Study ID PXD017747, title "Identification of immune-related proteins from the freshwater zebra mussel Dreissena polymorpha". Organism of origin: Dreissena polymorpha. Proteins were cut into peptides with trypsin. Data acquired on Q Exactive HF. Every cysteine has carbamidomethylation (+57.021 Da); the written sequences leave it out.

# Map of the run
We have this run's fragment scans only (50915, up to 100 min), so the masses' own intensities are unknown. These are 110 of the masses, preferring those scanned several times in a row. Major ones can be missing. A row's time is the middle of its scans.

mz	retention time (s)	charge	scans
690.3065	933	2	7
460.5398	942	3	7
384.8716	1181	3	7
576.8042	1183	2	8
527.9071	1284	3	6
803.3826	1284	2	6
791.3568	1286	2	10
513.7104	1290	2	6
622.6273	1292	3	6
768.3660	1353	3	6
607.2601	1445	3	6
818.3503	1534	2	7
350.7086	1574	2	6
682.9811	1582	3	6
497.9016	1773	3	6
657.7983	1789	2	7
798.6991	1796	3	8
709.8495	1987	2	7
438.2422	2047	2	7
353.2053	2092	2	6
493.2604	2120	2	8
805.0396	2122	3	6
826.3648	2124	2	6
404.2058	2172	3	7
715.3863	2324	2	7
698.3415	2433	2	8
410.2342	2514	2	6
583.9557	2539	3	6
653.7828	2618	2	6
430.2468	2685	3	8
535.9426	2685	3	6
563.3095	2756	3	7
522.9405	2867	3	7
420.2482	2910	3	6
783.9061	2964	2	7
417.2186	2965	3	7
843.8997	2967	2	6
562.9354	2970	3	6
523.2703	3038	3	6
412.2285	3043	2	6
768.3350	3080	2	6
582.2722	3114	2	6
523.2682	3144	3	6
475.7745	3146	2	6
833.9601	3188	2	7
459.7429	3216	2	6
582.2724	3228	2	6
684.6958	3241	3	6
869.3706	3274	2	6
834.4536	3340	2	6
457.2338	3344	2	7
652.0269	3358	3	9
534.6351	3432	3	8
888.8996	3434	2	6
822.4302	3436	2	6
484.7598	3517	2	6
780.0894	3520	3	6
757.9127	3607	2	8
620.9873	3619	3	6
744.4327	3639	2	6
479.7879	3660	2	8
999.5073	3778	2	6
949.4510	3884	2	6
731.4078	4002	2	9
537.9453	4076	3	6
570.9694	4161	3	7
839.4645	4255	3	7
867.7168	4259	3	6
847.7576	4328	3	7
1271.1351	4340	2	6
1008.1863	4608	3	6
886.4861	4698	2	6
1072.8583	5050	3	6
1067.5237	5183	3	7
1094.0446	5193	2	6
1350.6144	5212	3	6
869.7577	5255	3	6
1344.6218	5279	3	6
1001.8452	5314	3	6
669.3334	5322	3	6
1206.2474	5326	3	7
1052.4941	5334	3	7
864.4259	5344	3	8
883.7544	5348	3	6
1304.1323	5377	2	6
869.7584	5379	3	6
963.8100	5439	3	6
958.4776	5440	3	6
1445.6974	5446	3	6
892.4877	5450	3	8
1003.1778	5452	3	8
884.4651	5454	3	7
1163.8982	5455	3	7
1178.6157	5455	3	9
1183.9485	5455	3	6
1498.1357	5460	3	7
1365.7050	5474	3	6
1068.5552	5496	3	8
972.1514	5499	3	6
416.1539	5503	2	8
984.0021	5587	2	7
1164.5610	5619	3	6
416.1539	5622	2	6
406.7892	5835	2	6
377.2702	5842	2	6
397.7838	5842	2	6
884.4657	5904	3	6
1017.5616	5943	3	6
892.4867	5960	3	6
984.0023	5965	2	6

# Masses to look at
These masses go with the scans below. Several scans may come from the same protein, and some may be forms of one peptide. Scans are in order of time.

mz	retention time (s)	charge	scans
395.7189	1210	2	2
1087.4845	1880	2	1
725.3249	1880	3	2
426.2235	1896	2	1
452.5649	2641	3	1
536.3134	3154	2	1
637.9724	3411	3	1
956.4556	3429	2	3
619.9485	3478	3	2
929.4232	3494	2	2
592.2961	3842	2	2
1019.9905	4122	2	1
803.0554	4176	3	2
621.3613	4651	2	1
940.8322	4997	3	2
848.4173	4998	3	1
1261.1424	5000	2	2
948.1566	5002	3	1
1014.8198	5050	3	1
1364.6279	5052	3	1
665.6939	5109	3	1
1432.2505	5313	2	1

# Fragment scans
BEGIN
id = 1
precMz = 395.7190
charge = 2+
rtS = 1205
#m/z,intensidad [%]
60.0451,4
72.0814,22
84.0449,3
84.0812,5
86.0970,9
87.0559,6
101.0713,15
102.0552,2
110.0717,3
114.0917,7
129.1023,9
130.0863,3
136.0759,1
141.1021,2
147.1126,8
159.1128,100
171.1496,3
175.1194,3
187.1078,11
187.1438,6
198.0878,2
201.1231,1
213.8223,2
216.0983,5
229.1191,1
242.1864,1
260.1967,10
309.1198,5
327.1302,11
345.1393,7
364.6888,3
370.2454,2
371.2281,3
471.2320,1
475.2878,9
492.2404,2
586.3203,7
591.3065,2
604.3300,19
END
Best hit: SVESQLK
Estimated probability: 65%
Lower-ranked matches: none in contention
From: Fibrinogen C-terminal domain-containing protein (DPMN_008971, A0A9D4RXT6), if the peptide is right
Explained peaks: 60.0451 is a1+; 72.0814 is imm. V; 84.0449 is imm. E-H2O; 84.0812 is imm. K-NH3; 86.0970 is imm. L/I; 101.0713 is imm. Q; 102.0552 is imm. E; 129.1023 is y1-H2O+; 130.0863 is y1-NH3+; 147.1126 is y1+; 159.1128 is a2+; 187.1078 is b2+; 198.0878 is internal SQ-H2O; 201.1231 is internal VE-CO; 216.0983 is internal SQ; 229.1191 is internal VE; 242.1864 is y2-H2O+; 260.1967 is y2+; 327.1302 is internal ESQ-H2O; 345.1393 is internal ESQ; 370.2454 is y3-H2O+; 371.2281 is y3-NH3+; 475.2878 is y4+; 586.3203 is y5-H2O+; 604.3300 is y5+

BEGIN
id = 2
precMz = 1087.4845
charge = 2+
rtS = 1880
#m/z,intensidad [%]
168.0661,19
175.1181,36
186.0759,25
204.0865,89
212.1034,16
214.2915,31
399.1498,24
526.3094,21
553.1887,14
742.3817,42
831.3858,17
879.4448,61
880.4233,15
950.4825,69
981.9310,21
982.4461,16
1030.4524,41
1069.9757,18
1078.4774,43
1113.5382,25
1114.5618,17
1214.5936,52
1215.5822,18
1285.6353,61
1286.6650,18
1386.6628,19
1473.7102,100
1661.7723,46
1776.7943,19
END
Best hit: NPGEDGMSTATYAHSETHIR
Estimated probability: 99%
Lower-ranked matches: none in contention
From: Fibrinogen C-terminal domain-containing protein (DPMN_008971, A0A9D4RXT6)
Explained peaks: 175.1181 is y1+; 212.1034 is b2+; 399.1498 is internal PGED; 526.3094 is y4+; 553.1887 is b6-NH3+; 742.3817 is y6+; 831.3858 is y15++; 879.4448 is y7+; 950.4825 is y8+; 981.9310 is y18++; 1030.4524 is y19++; 1078.4774 is precursor-H2O++; 1113.5382 is y9+; 1214.5936 is y10+; 1285.6353 is y11+; 1386.6628 is y12+; 1473.7102 is y13+; 1661.7723 is y15+; 1776.7943 is y16+

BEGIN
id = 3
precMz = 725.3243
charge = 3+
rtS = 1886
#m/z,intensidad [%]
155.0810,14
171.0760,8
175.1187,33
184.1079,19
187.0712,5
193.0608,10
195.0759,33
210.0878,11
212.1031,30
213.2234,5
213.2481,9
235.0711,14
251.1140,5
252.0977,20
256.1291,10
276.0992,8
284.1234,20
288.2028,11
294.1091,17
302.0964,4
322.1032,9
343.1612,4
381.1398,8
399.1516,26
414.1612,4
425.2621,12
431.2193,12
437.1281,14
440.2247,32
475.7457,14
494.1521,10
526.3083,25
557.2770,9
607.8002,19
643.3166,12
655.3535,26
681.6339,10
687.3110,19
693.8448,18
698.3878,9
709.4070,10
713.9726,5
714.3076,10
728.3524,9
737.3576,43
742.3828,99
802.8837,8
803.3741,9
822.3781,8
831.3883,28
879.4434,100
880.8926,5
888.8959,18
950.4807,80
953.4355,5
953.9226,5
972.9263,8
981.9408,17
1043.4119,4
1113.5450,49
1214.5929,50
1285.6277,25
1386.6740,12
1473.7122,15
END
Same neutral mass as scan 2, at another charge and at about the same time. The peaks in common include that scan's y8+, y9+, y10+, y11+, y12+, y13+, y15++ and y18++.
Best hit: NPGEDGMSTATYAHSETHIR
Estimated probability: 99%
Lower-ranked matches: none in contention
From: Fibrinogen C-terminal domain-containing protein (DPMN_008971, A0A9D4RXT6)
Explained peaks: 155.0810 is internal PG; 175.1187 is y1+; 184.1079 is a2+; 187.0712 is internal GE; 195.0759 is b2-NH3+; 212.1031 is b2+; 251.1140 is b3-H2O+; 252.0977 is b3-NH3+; 276.0992 is internal GMS; 284.1234 is internal PGE; 288.2028 is y2+; 302.0964 is internal GED; 381.1398 is b4-NH3+; 399.1516 is internal PGED; 425.2621 is y3+; 431.2193 is y7-H2O++; 440.2247 is y7++; 475.7457 is y8++; 526.3083 is y4+; 557.2770 is y9++; 607.8002 is y10++; 643.3166 is y11++; 655.3535 is y5+; 687.3110 is y19+++; 693.8448 is y12++; 728.3524 is y13-H2O++; 737.3576 is y13++; 742.3828 is y6+; 802.8837 is y14++; 822.3781 is y15-H2O++; 831.3883 is y15++; 879.4434 is y7+; 888.8959 is y16++; 950.4807 is y8+; 953.4355 is y17++; 972.9263 is y18-H2O++; 981.9408 is y18++; 1043.4119 is b11-H2O+; 1113.5450 is y9+; 1214.5929 is y10+; 1285.6277 is y11+; 1386.6740 is y12+; 1473.7122 is y13+

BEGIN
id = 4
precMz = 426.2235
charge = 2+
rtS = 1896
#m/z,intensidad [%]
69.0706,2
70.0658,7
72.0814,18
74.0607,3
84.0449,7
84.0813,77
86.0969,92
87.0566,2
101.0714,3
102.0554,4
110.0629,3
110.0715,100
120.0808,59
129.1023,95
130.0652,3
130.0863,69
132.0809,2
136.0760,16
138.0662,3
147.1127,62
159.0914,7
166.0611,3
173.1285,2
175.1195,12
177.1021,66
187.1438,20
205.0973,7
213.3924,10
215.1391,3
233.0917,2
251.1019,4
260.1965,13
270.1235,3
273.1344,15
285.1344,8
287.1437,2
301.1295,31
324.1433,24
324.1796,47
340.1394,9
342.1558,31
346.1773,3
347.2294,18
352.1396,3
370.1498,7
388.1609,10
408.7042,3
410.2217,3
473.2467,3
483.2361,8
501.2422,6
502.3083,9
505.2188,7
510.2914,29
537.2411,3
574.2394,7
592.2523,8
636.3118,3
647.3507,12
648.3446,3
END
Best hit: GFHYSLK
Estimated probability: 99%
Lower-ranked matches: none in contention
From: Fibrinogen C-terminal domain-containing protein (DPMN_008971, A0A9D4RXT6)
Explained peaks: 84.0813 is imm. K-NH3; 86.0969 is imm. L/I; 110.0715 is imm. H; 120.0808 is imm. F; 129.1023 is y1-H2O+; 130.0863 is y1-NH3+; 136.0760 is imm. Y; 147.1127 is y1+; 177.1021 is a2+; 205.0973 is b2+; 233.0917 is internal YS-H2O; 251.1019 is internal YS; 260.1965 is y2+; 273.1344 is internal HY-CO; 285.1344 is internal FH; 301.1295 is internal HY; 324.1433 is b3-H2O+; 324.1796 is y5++; 342.1558 is b3+; 347.2294 is y3+; 370.1498 is internal HYS-H2O; 388.1609 is internal HYS; 501.2422 is internal HYSL; 505.2188 is b4+; 510.2914 is y4+; 574.2394 is b5-H2O+; 592.2523 is b5+; 647.3507 is y5+

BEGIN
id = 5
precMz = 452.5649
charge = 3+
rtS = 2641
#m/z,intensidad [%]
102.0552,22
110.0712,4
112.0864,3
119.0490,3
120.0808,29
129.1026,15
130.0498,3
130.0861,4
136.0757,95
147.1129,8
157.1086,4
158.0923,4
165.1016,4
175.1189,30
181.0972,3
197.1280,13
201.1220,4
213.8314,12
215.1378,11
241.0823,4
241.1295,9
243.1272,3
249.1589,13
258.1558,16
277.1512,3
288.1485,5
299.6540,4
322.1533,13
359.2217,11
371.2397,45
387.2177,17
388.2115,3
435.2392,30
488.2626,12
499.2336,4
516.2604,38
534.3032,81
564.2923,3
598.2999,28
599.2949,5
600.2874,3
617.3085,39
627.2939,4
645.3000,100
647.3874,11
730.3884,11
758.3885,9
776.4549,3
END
Best hit: RMVEEIYLM[Oxidation]R
Estimated probability: 99%
Lower-ranked matches: none in contention
From: Fibrinogen C-terminal domain-containing protein (DPMN_008971, A0A9D4RXT6)
Explained peaks: 102.0552 is imm. E; 112.0864 is imm. R-NH3; 136.0757 is imm. Y; 157.1086 is y1-H2O+; 158.0923 is y1-NH3+; 175.1189 is y1+; 258.1558 is y2-CH4SO+; 288.1485 is b2+; 299.6540 is y4++; 322.1533 is y2+; 359.2217 is a3+; 371.2397 is y3-CH4SO+; 387.2177 is b3+; 435.2392 is y3+; 488.2626 is a4+; 499.2336 is b4-NH3+; 516.2604 is b4+; 534.3032 is y4-CH4SO+; 598.2999 is y4+; 600.2874 is y9++; 617.3085 is a5+; 627.2939 is b5-H2O+; 645.3000 is b5+; 647.3874 is y5-CH4SO+; 730.3884 is a6+; 758.3885 is b6+

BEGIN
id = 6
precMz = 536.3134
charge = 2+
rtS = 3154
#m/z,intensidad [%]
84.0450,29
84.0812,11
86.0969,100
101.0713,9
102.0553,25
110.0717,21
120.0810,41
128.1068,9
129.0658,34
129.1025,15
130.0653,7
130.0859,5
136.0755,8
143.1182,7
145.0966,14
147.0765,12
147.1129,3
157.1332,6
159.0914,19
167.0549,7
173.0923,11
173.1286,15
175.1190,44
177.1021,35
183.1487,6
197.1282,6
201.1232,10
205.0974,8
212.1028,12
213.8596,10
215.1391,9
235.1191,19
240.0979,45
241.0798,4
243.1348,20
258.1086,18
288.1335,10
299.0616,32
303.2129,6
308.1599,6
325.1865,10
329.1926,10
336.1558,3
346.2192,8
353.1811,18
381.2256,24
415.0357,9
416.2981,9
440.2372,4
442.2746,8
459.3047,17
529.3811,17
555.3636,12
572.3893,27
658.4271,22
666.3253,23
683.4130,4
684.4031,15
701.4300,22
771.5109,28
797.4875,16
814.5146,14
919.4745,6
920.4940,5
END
Best hit: EQLELLK[Carbamyl]R
Estimated probability: 90%
Lower-ranked matches: none in contention
From: Fibrinogen C-terminal domain-containing protein (DPMN_008971, A0A9D4RXT6)
Explained peaks: 84.0450 is imm. E-H2O; 86.0969 is imm. L/I; 101.0713 is imm. Q; 102.0553 is a1+; 175.1190 is y1+; 240.0979 is b2-H2O+; 241.0798 is b2-NH3+; 258.1086 is b2+; 329.1926 is y2-NH3+; 346.2192 is y2+; 353.1811 is b3-H2O+; 442.2746 is y3-NH3+; 459.3047 is y3+; 555.3636 is y4-NH3+; 572.3893 is y4+; 684.4031 is y5-NH3+; 701.4300 is y5+; 797.4875 is y6-NH3+; 814.5146 is y6+

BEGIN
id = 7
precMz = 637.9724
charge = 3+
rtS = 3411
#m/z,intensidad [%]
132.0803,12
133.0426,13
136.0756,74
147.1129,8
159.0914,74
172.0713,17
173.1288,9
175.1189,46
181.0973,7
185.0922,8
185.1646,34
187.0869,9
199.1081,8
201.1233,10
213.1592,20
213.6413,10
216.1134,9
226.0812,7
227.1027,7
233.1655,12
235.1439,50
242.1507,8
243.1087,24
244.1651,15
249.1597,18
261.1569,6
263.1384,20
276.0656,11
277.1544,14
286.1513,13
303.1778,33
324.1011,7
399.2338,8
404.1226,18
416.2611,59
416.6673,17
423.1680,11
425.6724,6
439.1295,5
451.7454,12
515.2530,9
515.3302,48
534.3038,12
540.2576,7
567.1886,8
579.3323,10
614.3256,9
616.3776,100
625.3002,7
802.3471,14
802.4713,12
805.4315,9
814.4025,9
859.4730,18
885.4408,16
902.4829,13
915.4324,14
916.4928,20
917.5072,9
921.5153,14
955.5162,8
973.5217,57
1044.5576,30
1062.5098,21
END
Best hit: VYCDQTTAGGGWTVIQR
Estimated probability: 99%
Lower-ranked matches: none in contention
From: Fibrinogen C-terminal domain-containing protein (DPMN_008971, A0A9D4RXT6)
Explained peaks: 133.0426 is imm. C(cam); 136.0756 is imm. Y; 159.0914 is imm. W; 172.0713 is internal GGG; 173.1288 is internal TV-CO; 175.1189 is y1+; 185.1646 is internal VI-CO; 201.1233 is internal TV; 213.1592 is internal VI; 235.1439 is a2+; 242.1507 is internal IQ; 243.1087 is internal AGGG; 263.1384 is b2+; 276.0656 is internal CD; 286.1513 is y2-NH3+; 303.1778 is y2+; 324.1011 is internal YC; 399.2338 is y3-NH3+; 404.1226 is internal CDQ; 416.2611 is y3+; 423.1680 is b3+; 439.1295 is internal YCD; 515.3302 is y4+; 567.1886 is internal YCDQ; 616.3776 is y5+; 859.4730 is y7+; 916.4928 is y8+; 955.5162 is y9-H2O+; 973.5217 is y9+; 1044.5576 is y10+
Likely co-fragmented peptide: YLIAAEVPDAGR (2+, m/z 637.84): 277.1544 is b2+; 515.2530 is y5+; 614.3256 is y6+; 814.4025 is y8+; 885.4408 is y9+

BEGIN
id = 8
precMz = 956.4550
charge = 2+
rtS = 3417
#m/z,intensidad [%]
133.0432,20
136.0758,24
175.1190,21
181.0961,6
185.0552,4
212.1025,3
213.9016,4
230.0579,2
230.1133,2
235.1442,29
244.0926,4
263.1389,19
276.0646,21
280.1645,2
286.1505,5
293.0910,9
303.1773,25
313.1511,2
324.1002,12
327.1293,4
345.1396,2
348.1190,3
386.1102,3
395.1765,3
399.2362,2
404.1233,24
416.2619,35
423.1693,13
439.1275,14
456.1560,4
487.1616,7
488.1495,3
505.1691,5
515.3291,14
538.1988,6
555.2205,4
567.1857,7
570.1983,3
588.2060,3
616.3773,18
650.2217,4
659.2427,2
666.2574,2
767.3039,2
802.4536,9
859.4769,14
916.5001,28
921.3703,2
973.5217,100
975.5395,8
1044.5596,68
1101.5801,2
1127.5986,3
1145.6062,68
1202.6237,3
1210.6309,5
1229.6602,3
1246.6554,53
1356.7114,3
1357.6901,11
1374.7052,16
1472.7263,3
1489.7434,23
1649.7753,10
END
The same neutral mass as scan 7, in a different charge state and at about the same time. Shared peaks include that scan's y2+, y3+, y4+, y5+, y7+, y8+, y9+ and y10+.
Best hit: VYCDQTTAGGGWTVIQR
Estimated probability: 99%
Lower-ranked matches: none in contention
From: Fibrinogen C-terminal domain-containing protein (DPMN_008971, A0A9D4RXT6)
Explained peaks: 133.0432 is imm. C(cam); 136.0758 is imm. Y; 175.1190 is y1+; 212.1025 is internal QT-H2O; 230.1133 is internal QT; 235.1442 is a2+; 244.0926 is internal DQ; 263.1389 is b2+; 276.0646 is internal CD; 286.1505 is y2-NH3+; 303.1773 is y2+; 324.1002 is internal YC; 327.1293 is internal DQT-H2O; 345.1396 is internal DQT; 395.1765 is a3+; 399.2362 is y3-NH3+; 404.1233 is internal CDQ; 416.2619 is y3+; 423.1693 is b3+; 439.1275 is internal YCD; 505.1691 is internal CDQT; 515.3291 is y4+; 538.1988 is b4+; 567.1857 is internal YCDQ; 616.3773 is y5+; 666.2574 is b5+; 767.3039 is b6+; 802.4536 is y6+; 859.4769 is y7+; 916.5001 is y8+; 921.3703 is b8-H2O+; 973.5217 is y9+; 1044.5596 is y10+; 1127.5986 is y11-H2O+; 1145.6062 is y11+; 1246.6554 is y12+; 1356.7114 is y13-H2O+; 1357.6901 is y13-NH3+; 1374.7052 is y13+; 1472.7263 is y14-NH3+; 1489.7434 is y14+; 1649.7753 is y15+

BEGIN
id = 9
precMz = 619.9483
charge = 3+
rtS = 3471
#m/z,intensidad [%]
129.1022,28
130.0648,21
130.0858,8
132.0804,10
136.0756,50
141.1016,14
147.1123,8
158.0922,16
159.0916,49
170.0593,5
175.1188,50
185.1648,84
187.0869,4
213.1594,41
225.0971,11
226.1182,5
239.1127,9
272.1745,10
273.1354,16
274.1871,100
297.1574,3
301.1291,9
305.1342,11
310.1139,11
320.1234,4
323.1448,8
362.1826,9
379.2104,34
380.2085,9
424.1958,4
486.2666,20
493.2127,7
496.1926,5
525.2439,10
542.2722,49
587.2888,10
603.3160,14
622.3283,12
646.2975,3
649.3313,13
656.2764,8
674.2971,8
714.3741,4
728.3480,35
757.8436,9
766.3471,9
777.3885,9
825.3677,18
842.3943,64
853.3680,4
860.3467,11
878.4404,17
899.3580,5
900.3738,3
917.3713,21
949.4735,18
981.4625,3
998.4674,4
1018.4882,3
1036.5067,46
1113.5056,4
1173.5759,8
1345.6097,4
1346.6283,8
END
Best hit: GQHTSYADGVNWYGFR
Estimated probability: 99%
Lower-ranked matches: none in contention
From: Fibrinogen C-terminal domain-containing protein (DPMN_008971, A0A9D4RXT6)
Explained peaks: 136.0756 is imm. Y; 158.0922 is a2+; 159.0916 is imm. W; 175.1188 is y1+; 239.1127 is internal HT; 273.1354 is internal NW-CO; 301.1291 is internal NW; 305.1342 is b3-H2O+; 323.1448 is b3+; 362.1826 is y3-NH3+; 379.2104 is y3+; 424.1958 is b4+; 493.2127 is b5-H2O+; 525.2439 is y4-NH3+; 542.2722 is y4+; 646.2975 is a6+; 656.2764 is b6-H2O+; 674.2971 is b6+; 728.3480 is y5+; 825.3677 is y6-NH3+; 842.3943 is y6+; 860.3467 is b8+; 899.3580 is b9-H2O+; 917.3713 is b9+; 981.4625 is y8-NH3+; 998.4674 is y8+; 1113.5056 is y9+

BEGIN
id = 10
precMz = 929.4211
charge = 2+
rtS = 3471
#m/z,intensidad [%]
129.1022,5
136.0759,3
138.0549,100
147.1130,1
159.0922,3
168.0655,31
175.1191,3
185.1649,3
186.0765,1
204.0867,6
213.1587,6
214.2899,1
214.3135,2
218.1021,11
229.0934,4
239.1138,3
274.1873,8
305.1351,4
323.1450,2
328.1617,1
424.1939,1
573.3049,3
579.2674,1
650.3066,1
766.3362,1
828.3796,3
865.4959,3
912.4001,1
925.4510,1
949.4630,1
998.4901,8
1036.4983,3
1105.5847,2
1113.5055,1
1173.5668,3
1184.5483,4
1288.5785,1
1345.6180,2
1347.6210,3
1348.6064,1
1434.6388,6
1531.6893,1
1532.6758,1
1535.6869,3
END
The same neutral mass as scan 9, at another charge and at about the same time. Recurring here: scan 9's b3+, b4+, y1+, y8+ and y9+.
Best hit: GQHTSYADGVNWYGFR
Estimated probability: 90%
Lower-ranked matches: none in contention
From: Fibrinogen C-terminal domain-containing protein (DPMN_008971, A0A9D4RXT6)
Explained peaks: 136.0759 is imm. Y; 159.0922 is imm. W; 175.1191 is y1+; 305.1351 is b3-H2O+; 323.1450 is b3+; 424.1939 is b4+; 828.3796 is y14-NH3++; 998.4901 is y8+; 1113.5055 is y9+; 1184.5483 is y10+; 1347.6210 is y11+; 1434.6388 is y12+; 1535.6869 is y13+

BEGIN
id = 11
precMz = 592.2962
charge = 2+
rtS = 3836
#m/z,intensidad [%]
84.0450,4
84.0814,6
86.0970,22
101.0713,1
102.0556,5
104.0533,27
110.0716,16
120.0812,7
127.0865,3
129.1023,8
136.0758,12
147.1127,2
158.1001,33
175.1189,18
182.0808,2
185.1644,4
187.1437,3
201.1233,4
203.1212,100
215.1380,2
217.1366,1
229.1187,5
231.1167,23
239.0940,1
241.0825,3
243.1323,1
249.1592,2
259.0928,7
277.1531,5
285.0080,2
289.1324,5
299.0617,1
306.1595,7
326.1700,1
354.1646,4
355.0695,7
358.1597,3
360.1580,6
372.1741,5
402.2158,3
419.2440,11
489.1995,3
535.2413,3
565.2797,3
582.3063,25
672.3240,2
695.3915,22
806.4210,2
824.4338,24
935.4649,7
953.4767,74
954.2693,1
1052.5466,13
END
Best hit: MVEEIYLMR
Estimated probability: 99%
Lower-ranked matches: none in contention
From: Fibrinogen C-terminal domain-containing protein (DPMN_008971, A0A9D4RXT6)
Explained peaks: 84.0450 is imm. E-H2O; 86.0970 is imm. L/I; 102.0556 is imm. E; 104.0533 is imm. M; 136.0758 is imm. Y; 175.1189 is y1+; 201.1233 is internal VE-CO; 203.1212 is a2+; 215.1380 is internal EI-CO; 229.1187 is internal VE; 231.1167 is b2+; 241.0825 is internal EE-H2O; 243.1323 is internal EI; 249.1592 is internal IY-CO; 259.0928 is internal EE; 277.1531 is internal IY; 289.1324 is y2-NH3+; 306.1595 is y2+; 354.1646 is internal EEI-H2O; 358.1597 is internal VEE; 360.1580 is b3+; 372.1741 is internal EEI; 402.2158 is y3-NH3+; 419.2440 is y3+; 489.1995 is b4+; 535.2413 is internal EEIY; 565.2797 is y4-NH3+; 582.3063 is y4+; 695.3915 is y5+; 806.4210 is y6-H2O+; 824.4338 is y6+; 935.4649 is y7-H2O+; 953.4767 is y7+; 1052.5466 is y8+

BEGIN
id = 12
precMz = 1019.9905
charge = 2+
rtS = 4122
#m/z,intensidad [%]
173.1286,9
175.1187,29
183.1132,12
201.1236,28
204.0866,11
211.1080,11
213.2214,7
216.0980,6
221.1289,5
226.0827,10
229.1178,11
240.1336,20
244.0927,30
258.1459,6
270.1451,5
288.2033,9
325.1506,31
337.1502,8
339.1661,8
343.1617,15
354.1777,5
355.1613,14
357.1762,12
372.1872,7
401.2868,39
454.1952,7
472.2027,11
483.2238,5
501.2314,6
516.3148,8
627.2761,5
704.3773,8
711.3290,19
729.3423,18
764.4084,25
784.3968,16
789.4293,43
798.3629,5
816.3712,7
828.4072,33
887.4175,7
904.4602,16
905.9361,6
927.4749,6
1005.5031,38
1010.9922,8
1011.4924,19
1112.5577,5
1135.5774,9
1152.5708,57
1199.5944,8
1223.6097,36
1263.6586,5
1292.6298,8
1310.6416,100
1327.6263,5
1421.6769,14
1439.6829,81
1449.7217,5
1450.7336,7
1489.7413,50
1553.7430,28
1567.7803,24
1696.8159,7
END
Best hit: EVNEKESAFTDCLDLLR
Estimated probability: 99%
Lower-ranked matches: none in contention
From: Fibrinogen C-terminal domain-containing protein (DPMN_008971, A0A9D4RXT6)
Explained peaks: 175.1187 is y1+; 201.1236 is a2+; 211.1080 is b2-H2O+; 216.0980 is internal NE-CO; 226.0827 is internal NE-H2O; 229.1178 is b2+; 240.1336 is internal EK-H2O; 244.0927 is internal NE; 258.1459 is internal EK; 288.2033 is y2+; 325.1506 is b3-H2O+; 343.1617 is b3+; 354.1777 is internal NEK-H2O; 372.1872 is internal NEK; 401.2868 is y3+; 454.1952 is b4-H2O+; 472.2027 is b4+; 501.2314 is internal NEKE; 516.3148 is y4+; 711.3290 is b6-H2O+; 729.3423 is b6+; 784.3968 is y13++; 789.4293 is y6+; 798.3629 is b7-H2O+; 816.3712 is b7+; 887.4175 is b8+; 904.4602 is y7+; 905.9361 is y15++; 1005.5031 is y8+; 1010.9922 is precursor-H2O++; 1011.4924 is precursor-H2O++ isotope; 1152.5708 is y9+; 1223.6097 is y10+; 1292.6298 is y11-H2O+; 1310.6416 is y11+; 1421.6769 is y12-H2O+; 1439.6829 is y12+; 1567.7803 is y13+; 1696.8159 is y14+

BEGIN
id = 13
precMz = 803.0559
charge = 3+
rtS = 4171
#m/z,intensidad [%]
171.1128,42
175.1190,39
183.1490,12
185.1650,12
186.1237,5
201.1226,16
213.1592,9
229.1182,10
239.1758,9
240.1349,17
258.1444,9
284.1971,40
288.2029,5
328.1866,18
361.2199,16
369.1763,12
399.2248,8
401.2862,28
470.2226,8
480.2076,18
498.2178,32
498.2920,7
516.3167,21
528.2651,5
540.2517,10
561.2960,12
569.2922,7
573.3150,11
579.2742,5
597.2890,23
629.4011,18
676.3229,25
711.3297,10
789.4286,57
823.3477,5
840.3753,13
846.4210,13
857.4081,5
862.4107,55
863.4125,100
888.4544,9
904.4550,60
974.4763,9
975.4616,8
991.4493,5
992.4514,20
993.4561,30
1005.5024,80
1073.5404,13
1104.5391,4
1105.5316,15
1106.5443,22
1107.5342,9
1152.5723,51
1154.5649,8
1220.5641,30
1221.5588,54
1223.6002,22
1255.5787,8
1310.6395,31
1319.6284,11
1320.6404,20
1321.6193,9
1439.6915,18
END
Against scan 12, the neutral mass is about 368.18 Da heavier. The peaks in common include that scan's y4+, y6+, y7+, y8+, y9+, y10+, y11+ and y12+. Moved by the same mass: scan 12's b2+ to 597.2890 (b5+ here), b3+ to 711.3297 (b6+ here), b4+ to 840.3753 (b7+ here), b8+ to 1255.5787 (b11+ here).
Best hit: [Gln->pyro-Glu]-QEKEVNEKESAFTDCLDLLR
Estimated probability: 99%
Lower-ranked matches: none in contention
From: Fibrinogen C-terminal domain-containing protein (DPMN_008971, A0A9D4RXT6)
Explained peaks: 175.1190 is y1+; 201.1226 is internal EV-CO; 229.1182 is internal EV; 240.1349 is internal EK-H2O; 258.1444 is internal EK; 288.2029 is y2+; 369.1763 is b3+; 401.2862 is y3+; 470.2226 is a4+; 480.2076 is b4-H2O+; 498.2178 is b4+; 516.3167 is y4+; 540.2517 is b9-H2O++; 569.2922 is a5+; 579.2742 is b5-H2O+; 597.2890 is b5+; 629.4011 is y5+; 711.3297 is b6+; 789.4286 is y6+; 823.3477 is b7-NH3+; 840.3753 is b7+; 904.4550 is y7+; 1005.5024 is y8+; 1152.5723 is y9+; 1223.6002 is y10+; 1255.5787 is b11+; 1310.6395 is y11+; 1439.6915 is y12+

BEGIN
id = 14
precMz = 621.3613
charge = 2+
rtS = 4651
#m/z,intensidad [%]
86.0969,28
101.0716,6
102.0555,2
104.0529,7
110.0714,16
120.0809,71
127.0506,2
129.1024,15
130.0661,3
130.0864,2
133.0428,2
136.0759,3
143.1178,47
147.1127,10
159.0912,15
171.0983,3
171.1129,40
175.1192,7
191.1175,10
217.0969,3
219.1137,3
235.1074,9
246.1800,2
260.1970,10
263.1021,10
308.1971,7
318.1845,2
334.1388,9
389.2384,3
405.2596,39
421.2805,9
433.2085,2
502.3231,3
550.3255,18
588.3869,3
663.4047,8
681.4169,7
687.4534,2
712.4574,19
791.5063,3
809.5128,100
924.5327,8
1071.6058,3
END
Best hit: VAFDPPILELK
Estimated probability: 99%
Lower-ranked matches: none in contention
From: BRO1 domain-containing protein (DPMN_094536, A0A9D4R2R7)
Explained peaks: 86.0969 is imm. L/I; 102.0555 is imm. E; 120.0809 is imm. F; 129.1024 is y1-H2O+; 130.0864 is y1-NH3+; 143.1178 is a2+; 147.1127 is y1+; 171.1129 is b2+; 191.1175 is internal AF-CO; 219.1137 is internal AF; 235.1074 is internal FD-CO; 260.1970 is y2+; 263.1021 is internal FD; 308.1971 is internal PPI; 318.1845 is b3+; 334.1388 is internal AFD; 389.2384 is y3+; 405.2596 is y7++; 421.2805 is internal PPIL; 433.2085 is b4+; 502.3231 is y4+; 550.3255 is internal PPILE; 663.4047 is internal PPILEL; 712.4574 is y6+; 791.5063 is y7-H2O+; 809.5128 is y7+; 924.5327 is y8+; 1071.6058 is y9+

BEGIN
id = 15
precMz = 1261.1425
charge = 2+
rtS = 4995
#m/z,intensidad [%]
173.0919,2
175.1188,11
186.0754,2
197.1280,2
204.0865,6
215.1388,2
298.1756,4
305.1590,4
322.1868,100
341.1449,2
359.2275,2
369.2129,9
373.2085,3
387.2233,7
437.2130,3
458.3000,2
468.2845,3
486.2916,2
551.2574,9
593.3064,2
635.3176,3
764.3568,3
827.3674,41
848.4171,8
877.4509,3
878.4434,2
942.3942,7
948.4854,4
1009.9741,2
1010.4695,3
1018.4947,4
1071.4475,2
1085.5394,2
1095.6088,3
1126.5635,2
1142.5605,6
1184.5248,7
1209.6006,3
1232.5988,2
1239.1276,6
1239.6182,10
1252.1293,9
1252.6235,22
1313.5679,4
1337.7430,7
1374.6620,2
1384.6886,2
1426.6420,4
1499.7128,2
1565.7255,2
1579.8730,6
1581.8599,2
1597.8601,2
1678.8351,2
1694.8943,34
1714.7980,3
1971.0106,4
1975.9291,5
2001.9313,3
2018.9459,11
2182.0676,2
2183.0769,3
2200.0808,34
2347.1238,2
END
Best hit: LTTAVPNELRIELEDFENDFR
Estimated probability: 90%
Lower-ranked matches: none in contention
From: Fibrinogen C-terminal domain-containing protein (DPMN_008971, A0A9D4RXT6)
Explained peaks: 173.0919 is internal TA; 175.1188 is y1+; 197.1280 is b2-H2O+; 215.1388 is b2+; 298.1756 is b3-H2O+; 305.1590 is y2-NH3+; 322.1868 is y2+; 341.1449 is internal PNE; 359.2275 is a4+; 369.2129 is b4-H2O+; 373.2085 is internal TTAV; 387.2233 is b4+; 437.2130 is y3+; 458.3000 is a5+; 468.2845 is b5-H2O+; 486.2916 is b5+; 551.2574 is y4+; 827.3674 is y6+; 848.4171 is y13++; 942.3942 is y7+; 1009.9741 is y16-NH3++; 1010.4695 is y16-NH3++ isotope; 1018.4947 is y16++; 1071.4475 is y8+; 1095.6088 is b10+; 1184.5248 is y9+; 1252.1293 is precursor-H2O++; 1252.6235 is precursor-NH3++; 1313.5679 is y10+; 1337.7430 is b12+; 1426.6420 is y11+; 1565.7255 is y12-NH3+; 1579.8730 is b14+; 1694.8943 is b15+; 1971.0106 is b17+; 2018.9459 is y16-NH3+; 2182.0676 is b19-H2O+; 2183.0769 is b19-NH3+; 2200.0808 is b19+; 2347.1238 is b20+

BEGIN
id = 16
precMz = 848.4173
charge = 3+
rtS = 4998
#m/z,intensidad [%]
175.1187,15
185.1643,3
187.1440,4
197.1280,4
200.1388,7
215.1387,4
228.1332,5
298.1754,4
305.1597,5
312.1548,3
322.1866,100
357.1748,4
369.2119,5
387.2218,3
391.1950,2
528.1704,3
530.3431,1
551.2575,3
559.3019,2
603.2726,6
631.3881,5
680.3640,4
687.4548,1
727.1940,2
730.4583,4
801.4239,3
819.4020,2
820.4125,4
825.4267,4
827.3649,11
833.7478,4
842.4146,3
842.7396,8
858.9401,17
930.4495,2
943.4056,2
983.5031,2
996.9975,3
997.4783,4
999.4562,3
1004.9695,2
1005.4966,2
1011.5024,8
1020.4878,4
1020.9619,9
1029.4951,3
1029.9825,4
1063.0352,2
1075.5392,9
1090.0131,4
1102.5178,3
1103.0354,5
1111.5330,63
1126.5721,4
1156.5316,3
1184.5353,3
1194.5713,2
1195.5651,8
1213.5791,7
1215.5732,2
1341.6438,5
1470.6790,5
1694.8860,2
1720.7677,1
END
Against scan 15, this peptide measures about 21.96 Da heavier. The peaks in common include that scan's b2+, b4+, y1+, y2+, y4+ and y6+.
Best hit: LTTAVPNELRIELEDFENDFR with a sodium ion in place of a proton (+21.982 Da) (unlocalised)
Estimated probability: 90%
Lower-ranked matches: none in contention
From: Fibrinogen C-terminal domain-containing protein (DPMN_008971, A0A9D4RXT6)
Explained peaks: 175.1187 is y1+; 187.1440 is a2+; 197.1280 is b2-H2O+; 215.1387 is b2+; 298.1754 is b3-H2O+; 305.1597 is y2-NH3+; 322.1866 is y2+; 369.2119 is b4-H2O+; 387.2218 is b4+; 551.2575 is y4+; 559.3019 is b10++; 680.3640 is b12++; 801.4239 is b14++; 827.3649 is y6+; 842.4146 is precursor-H2O+++; 842.7396 is precursor-NH3+++; 858.9401 is b15++; 996.9975 is b17++; 1020.9619 is y16-NH3++; 1102.5178 is b19-H2O++; 1111.5330 is b19++; 1156.5316 is y19-NH3++; 1215.5732 is y20++

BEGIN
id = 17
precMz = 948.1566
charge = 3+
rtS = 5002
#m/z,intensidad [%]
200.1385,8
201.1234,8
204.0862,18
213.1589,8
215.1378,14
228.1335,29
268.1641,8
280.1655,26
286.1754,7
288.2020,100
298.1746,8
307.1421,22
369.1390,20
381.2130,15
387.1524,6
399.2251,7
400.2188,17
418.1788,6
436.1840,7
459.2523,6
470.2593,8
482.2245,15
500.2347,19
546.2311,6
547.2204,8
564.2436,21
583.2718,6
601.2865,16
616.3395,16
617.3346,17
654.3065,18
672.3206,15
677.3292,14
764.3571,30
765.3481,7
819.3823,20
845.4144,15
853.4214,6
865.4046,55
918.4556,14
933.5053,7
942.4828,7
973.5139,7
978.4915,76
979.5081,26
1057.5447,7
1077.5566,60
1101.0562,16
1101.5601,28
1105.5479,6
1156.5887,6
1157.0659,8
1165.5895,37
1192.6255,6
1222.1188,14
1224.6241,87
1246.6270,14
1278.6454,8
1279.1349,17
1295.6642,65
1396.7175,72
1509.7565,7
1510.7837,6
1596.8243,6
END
Best hit: unidentified

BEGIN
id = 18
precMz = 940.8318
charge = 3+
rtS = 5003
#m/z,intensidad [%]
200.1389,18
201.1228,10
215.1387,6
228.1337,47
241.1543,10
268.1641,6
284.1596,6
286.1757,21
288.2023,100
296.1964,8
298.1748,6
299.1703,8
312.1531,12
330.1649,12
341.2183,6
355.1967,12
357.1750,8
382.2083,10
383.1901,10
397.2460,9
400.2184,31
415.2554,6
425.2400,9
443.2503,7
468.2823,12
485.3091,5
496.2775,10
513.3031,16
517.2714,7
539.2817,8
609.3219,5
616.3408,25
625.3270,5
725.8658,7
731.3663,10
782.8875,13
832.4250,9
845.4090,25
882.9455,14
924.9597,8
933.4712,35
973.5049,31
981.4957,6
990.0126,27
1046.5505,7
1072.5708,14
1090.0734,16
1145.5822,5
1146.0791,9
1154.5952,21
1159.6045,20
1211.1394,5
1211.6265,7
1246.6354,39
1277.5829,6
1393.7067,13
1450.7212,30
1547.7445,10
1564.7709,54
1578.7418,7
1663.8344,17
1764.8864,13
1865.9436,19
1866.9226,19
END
Best hit: TALNIESLITTVNGFSSVKNDVNDIR
Estimated probability: 99%
Lower-ranked matches: none in contention
From: Fibrinogen C-terminal domain-containing protein (DPMN_008971, A0A9D4RXT6)
Explained peaks: 200.1389 is internal LN-CO; 201.1228 is internal SL; 215.1387 is internal IT; 228.1337 is internal LN; 268.1641 is b3-H2O+; 286.1757 is b3+; 288.2023 is y2+; 299.1703 is internal ALN; 312.1531 is internal IES-H2O; 330.1649 is internal IES; 341.2183 is internal LNI; 357.1750 is internal NIE; 382.2083 is b4-H2O+; 383.1901 is b4-NH3+; 400.2184 is b4+; 415.2554 is internal SLIT; 443.2503 is internal IESL; 485.3091 is a5+; 496.2775 is b5-NH3+; 513.3031 is b5+; 517.2714 is y4+; 616.3408 is y5+; 725.8658 is y13++; 731.3663 is y6+; 782.8875 is y14++; 832.4250 is y15++; 845.4090 is y7+; 882.9455 is y16++; 924.9597 is y17-NH3++; 933.4712 is y17++; 973.5049 is y8+; 981.4957 is y18-NH3++; 990.0126 is y18++; 1046.5505 is y19++; 1072.5708 is y9+; 1090.0734 is y20++; 1145.5822 is y21-H2O++; 1146.0791 is y21-NH3++; 1154.5952 is y21++; 1159.6045 is y10+; 1211.1394 is y22++; 1246.6354 is y11+; 1393.7067 is y12+; 1450.7212 is y13+; 1547.7445 is y14-NH3+; 1564.7709 is y14+; 1663.8344 is y15+; 1764.8864 is y16+; 1865.9436 is y17+

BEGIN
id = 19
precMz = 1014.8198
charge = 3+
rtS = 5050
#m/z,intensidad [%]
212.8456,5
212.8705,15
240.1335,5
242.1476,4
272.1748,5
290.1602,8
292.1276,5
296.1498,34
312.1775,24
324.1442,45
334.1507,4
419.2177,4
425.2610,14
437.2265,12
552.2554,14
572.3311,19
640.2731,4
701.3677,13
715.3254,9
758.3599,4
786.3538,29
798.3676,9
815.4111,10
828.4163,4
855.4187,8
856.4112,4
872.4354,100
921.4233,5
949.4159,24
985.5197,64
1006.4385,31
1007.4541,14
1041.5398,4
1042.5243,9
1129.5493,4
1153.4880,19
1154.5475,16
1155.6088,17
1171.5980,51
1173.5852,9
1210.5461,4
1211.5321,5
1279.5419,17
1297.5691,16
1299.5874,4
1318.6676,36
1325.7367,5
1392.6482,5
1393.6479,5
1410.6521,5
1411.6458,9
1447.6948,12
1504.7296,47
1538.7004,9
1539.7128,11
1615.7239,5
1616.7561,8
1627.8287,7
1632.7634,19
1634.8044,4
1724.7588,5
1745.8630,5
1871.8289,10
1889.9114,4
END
Best hit: HWIDYAYGFGSLQGEFWLGNEFIHR
Estimated probability: 99%
Lower-ranked matches: none in contention
From: Fibrinogen C-terminal domain-containing protein (DPMN_008971, A0A9D4RXT6)
Explained peaks: 242.1476 is internal LQ; 292.1276 is internal AYG; 296.1498 is a2+; 312.1775 is y2+; 324.1442 is b2+; 419.2177 is b3-H2O+; 425.2610 is y3+; 437.2265 is b3+; 552.2554 is b4+; 572.3311 is y4+; 640.2731 is b11-H2O++; 701.3677 is y5+; 715.3254 is b5+; 758.3599 is a6+; 786.3538 is b6+; 798.3676 is b14++; 815.4111 is y6+; 855.4187 is y7-NH3+; 872.4354 is y7+; 921.4233 is a7+; 949.4159 is b7+; 985.5197 is y8+; 1006.4385 is b8+; 1153.4880 is b9+; 1171.5980 is y9+; 1210.5461 is b10+; 1279.5419 is b11-H2O+; 1297.5691 is b11+; 1318.6676 is y10+; 1392.6482 is b12-H2O+; 1393.6479 is b12-H2O+ isotope; 1410.6521 is b12+; 1447.6948 is y11+; 1504.7296 is y12+; 1538.7004 is b13+; 1539.7128 is b13+ isotope; 1632.7634 is y13+; 1724.7588 is b15+; 1745.8630 is y14+; 1871.8289 is b16+; 1889.9114 is y16+

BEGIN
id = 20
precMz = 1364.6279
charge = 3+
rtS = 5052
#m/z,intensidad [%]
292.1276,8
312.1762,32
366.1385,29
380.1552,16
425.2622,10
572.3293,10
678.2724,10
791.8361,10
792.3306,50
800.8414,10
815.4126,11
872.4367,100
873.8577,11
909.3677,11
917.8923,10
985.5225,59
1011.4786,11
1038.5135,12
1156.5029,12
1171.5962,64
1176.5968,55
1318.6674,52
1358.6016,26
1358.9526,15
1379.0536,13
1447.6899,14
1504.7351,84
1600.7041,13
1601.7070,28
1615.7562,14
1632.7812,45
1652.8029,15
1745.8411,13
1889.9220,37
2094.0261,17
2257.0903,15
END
Best hit: QDGSEDFNRHWIDYAYGFGSLQGEFWLGNEFIHR via the M+1 peak
Estimated probability: 90%
Lower-ranked matches: none in contention
From: Fibrinogen C-terminal domain-containing protein (DPMN_008971, A0A9D4RXT6)
Explained peaks: 292.1276 is internal AYG; 312.1762 is y2+; 425.2622 is y3+; 572.3293 is y4+; 678.2724 is b11-NH3++; 791.8361 is b13-H2O++; 792.3306 is b13-NH3++; 800.8414 is b13++; 815.4126 is y6+; 872.4367 is y7+; 873.8577 is b14-NH3++; 909.3677 is b15-NH3++; 917.8923 is b15++; 985.5225 is y8+; 1038.5135 is y18-H2O++; 1171.5962 is y9+; 1318.6674 is y10+; 1358.6016 is precursor-NH3+++; 1447.6899 is y11+; 1504.7351 is y12+; 1601.7070 is b27-NH3++; 1615.7562 is y13-NH3+; 1632.7812 is y13+; 1889.9220 is y16+; 2094.0261 is y18+; 2257.0903 is y19+

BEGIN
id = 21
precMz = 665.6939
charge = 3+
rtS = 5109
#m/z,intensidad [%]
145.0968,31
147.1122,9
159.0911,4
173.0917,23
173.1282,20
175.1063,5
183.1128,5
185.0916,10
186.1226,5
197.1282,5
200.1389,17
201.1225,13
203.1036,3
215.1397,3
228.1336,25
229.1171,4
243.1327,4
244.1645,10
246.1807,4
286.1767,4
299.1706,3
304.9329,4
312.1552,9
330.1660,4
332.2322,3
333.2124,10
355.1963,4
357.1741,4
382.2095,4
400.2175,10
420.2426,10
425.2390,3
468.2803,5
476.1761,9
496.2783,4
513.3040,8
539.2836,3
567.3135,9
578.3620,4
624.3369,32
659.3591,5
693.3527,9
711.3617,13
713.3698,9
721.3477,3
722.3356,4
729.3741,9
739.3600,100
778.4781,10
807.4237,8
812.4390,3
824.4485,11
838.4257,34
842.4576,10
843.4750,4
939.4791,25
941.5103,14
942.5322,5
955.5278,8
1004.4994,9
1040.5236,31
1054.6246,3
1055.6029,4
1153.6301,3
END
Relative to scan 18, this peptide measures about 825.41 Da lighter. The peaks in common include that scan's b3+, b4+ and b5+. Moved by the same mass: scan 18's y14+ to 739.3600 (y7+ here), y15+ to 838.4257 (y8+ here), y16+ to 939.4791 (y9+ here), y17+ to 1040.5236 (y10+ here).
Best hit: TALNIESLITTVN[Deamidated]GFSSVK
Estimated probability: 99%
Lower-ranked matches: none in contention
From: Fibrinogen C-terminal domain-containing protein (DPMN_008971, A0A9D4RXT6)
Explained peaks: 145.0968 is a2+; 147.1122 is y1+; 173.0917 is b2+; 173.1282 is internal SL-CO; 175.1063 is internal TT-CO; 183.1128 is internal SL-H2O; 185.0916 is internal TT-H2O; 197.1282 is internal IT-H2O; 200.1389 is internal LN-CO; 201.1225 is internal SL; 203.1036 is internal TT; 215.1397 is internal IT; 228.1336 is internal LN; 243.1327 is internal IE; 246.1807 is y2+; 286.1767 is b3+; 299.1706 is internal ALN; 312.1552 is internal IES-H2O; 330.1660 is internal IES; 333.2124 is y3+; 357.1741 is internal NIE; 382.2095 is b4-H2O+; 400.2175 is b4+; 420.2426 is y4+; 496.2783 is b5-NH3+; 513.3040 is b5+; 567.3135 is y5+; 624.3369 is y6+; 711.3617 is b7-H2O+; 721.3477 is y7-H2O+; 722.3356 is y7-NH3+; 729.3741 is b7+; 739.3600 is y7+; 824.4485 is b8-H2O+; 838.4257 is y8+; 842.4576 is b8+; 939.4791 is y9+; 955.5278 is b9+; 1040.5236 is y10+

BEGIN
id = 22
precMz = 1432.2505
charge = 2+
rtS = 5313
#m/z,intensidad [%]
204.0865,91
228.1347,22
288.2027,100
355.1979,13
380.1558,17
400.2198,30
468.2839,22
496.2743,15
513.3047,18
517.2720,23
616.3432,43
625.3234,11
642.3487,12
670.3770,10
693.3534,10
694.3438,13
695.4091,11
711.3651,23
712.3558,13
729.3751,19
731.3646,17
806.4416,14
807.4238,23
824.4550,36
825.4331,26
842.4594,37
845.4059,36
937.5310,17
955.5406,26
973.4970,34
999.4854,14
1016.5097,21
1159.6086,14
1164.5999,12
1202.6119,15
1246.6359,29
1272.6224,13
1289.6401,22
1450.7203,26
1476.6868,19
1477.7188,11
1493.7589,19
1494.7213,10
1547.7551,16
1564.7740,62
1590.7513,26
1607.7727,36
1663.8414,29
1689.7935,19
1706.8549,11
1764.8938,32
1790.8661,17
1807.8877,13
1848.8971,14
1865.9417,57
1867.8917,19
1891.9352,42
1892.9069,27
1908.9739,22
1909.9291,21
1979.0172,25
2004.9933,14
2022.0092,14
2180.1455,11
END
Relative to scan 18, this peptide measures about 43.01 Da heavier. Recurring here: scan 18's b4+, b5+, y2+, y4+, y5+, y6+ and y7+. Shifted by that mass: that scan's y8+ to 1016.5097, y10+ to 1202.6119, y11+ to 1289.6401, y13+ to 1493.7589, y14+ to 1607.7727.
Best hit: TALNIESLITTVNGFSSVK[Carbamyl]NDVNDIR
Estimated probability: 65%
Lower-ranked matches: none in contention
From: Fibrinogen C-terminal domain-containing protein (DPMN_008971, A0A9D4RXT6), if the peptide is right
Explained peaks: 228.1347 is internal LN; 288.2027 is y2+; 400.2198 is b4+; 496.2743 is b5-NH3+; 513.3047 is b5+; 517.2720 is y4+; 616.3432 is y5+; 625.3234 is b6-NH3+; 642.3487 is b6+; 711.3651 is b7-H2O+; 712.3558 is b7-NH3+; 729.3751 is b7+; 731.3646 is y6+; 824.4550 is b8-H2O+; 825.4331 is b8-NH3+; 842.4594 is b8+; 845.4059 is y7+; 937.5310 is b9-H2O+; 955.5406 is b9+; 999.4854 is y8-NH3+; 1016.5097 is y8+; 1202.6119 is y10+; 1272.6224 is y11-NH3+; 1289.6401 is y11+; 1476.6868 is y13-NH3+; 1493.7589 is y13+; 1590.7513 is y14-NH3+; 1607.7727 is y14+; 1689.7935 is y15-NH3+; 1706.8549 is y15+; 1790.8661 is y16-NH3+; 1807.8877 is y16+; 1891.9352 is y17-NH3+; 1908.9739 is y17+; 2004.9933 is y18-NH3+; 2022.0092 is y18+

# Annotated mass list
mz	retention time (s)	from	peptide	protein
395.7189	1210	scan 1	SVESQLK (uncertain)	Fibrinogen C-terminal domain-containing protein (A0A9D4RXT6), if the peptide is right
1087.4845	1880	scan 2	NPGEDGMSTATYAHSETHIR	Fibrinogen C-terminal domain-containing protein (A0A9D4RXT6)
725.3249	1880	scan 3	NPGEDGMSTATYAHSETHIR	Fibrinogen C-terminal domain-containing protein (A0A9D4RXT6)
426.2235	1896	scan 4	GFHYSLK	Fibrinogen C-terminal domain-containing protein (A0A9D4RXT6)
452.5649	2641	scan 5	RMVEEIYLM[Oxidation]R	Fibrinogen C-terminal domain-containing protein (A0A9D4RXT6)
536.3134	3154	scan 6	EQLELLK[Carbamyl]R	Fibrinogen C-terminal domain-containing protein (A0A9D4RXT6)
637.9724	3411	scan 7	VYCDQTTAGGGWTVIQR	Fibrinogen C-terminal domain-containing protein (A0A9D4RXT6)
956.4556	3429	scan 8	VYCDQTTAGGGWTVIQR	Fibrinogen C-terminal domain-containing protein (A0A9D4RXT6)
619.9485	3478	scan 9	GQHTSYADGVNWYGFR	Fibrinogen C-terminal domain-containing protein (A0A9D4RXT6)
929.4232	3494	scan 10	GQHTSYADGVNWYGFR	Fibrinogen C-terminal domain-containing protein (A0A9D4RXT6)
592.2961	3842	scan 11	MVEEIYLMR	Fibrinogen C-terminal domain-containing protein (A0A9D4RXT6)
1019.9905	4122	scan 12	EVNEKESAFTDCLDLLR	Fibrinogen C-terminal domain-containing protein (A0A9D4RXT6)
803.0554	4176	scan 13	[Gln->pyro-Glu]-QEKEVNEKESAFTDCLDLLR	Fibrinogen C-terminal domain-containing protein (A0A9D4RXT6)
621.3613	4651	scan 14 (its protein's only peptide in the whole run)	VAFDPPILELK	BRO1 domain-containing protein (A0A9D4R2R7) (rests on one peptide)
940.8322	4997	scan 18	TALNIESLITTVNGFSSVKNDVNDIR	Fibrinogen C-terminal domain-containing protein (A0A9D4RXT6)
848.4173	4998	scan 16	LTTAVPNELRIELEDFENDFR + a sodium ion in place of a proton (+21.982 Da) (site open)	Fibrinogen C-terminal domain-containing protein (A0A9D4RXT6)
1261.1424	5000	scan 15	LTTAVPNELRIELEDFENDFR	Fibrinogen C-terminal domain-containing protein (A0A9D4RXT6)
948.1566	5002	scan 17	no label	-
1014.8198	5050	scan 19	HWIDYAYGFGSLQGEFWLGNEFIHR	Fibrinogen C-terminal domain-containing protein (A0A9D4RXT6)
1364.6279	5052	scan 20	QDGSEDFNRHWIDYAYGFGSLQGEFWLGNEFIHR via the M+1 peak	Fibrinogen C-terminal domain-containing protein (A0A9D4RXT6)
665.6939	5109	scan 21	TALNIESLITTVN[Deamidated]GFSSVK	Fibrinogen C-terminal domain-containing protein (A0A9D4RXT6)
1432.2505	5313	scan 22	TALNIESLITTVNGFSSVK[Carbamyl]NDVNDIR (uncertain)	Fibrinogen C-terminal domain-containing protein (A0A9D4RXT6), if the peptide is right

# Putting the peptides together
- Scans 2, 3, 4, 5, 6, 7, 8, 9, 10, 11, 12, 13, 15, 16, 18, 19, 20 and 21: 14 peptides of Fibrinogen C-terminal domain-containing protein (DPMN_008971, A0A9D4RXT6). These scans cover residues 4-13, 39-66, 103-128, 135-154, 176-192, 194-248 and 323-345 of its 354 residues. Scans 1 and 22 may belong here too.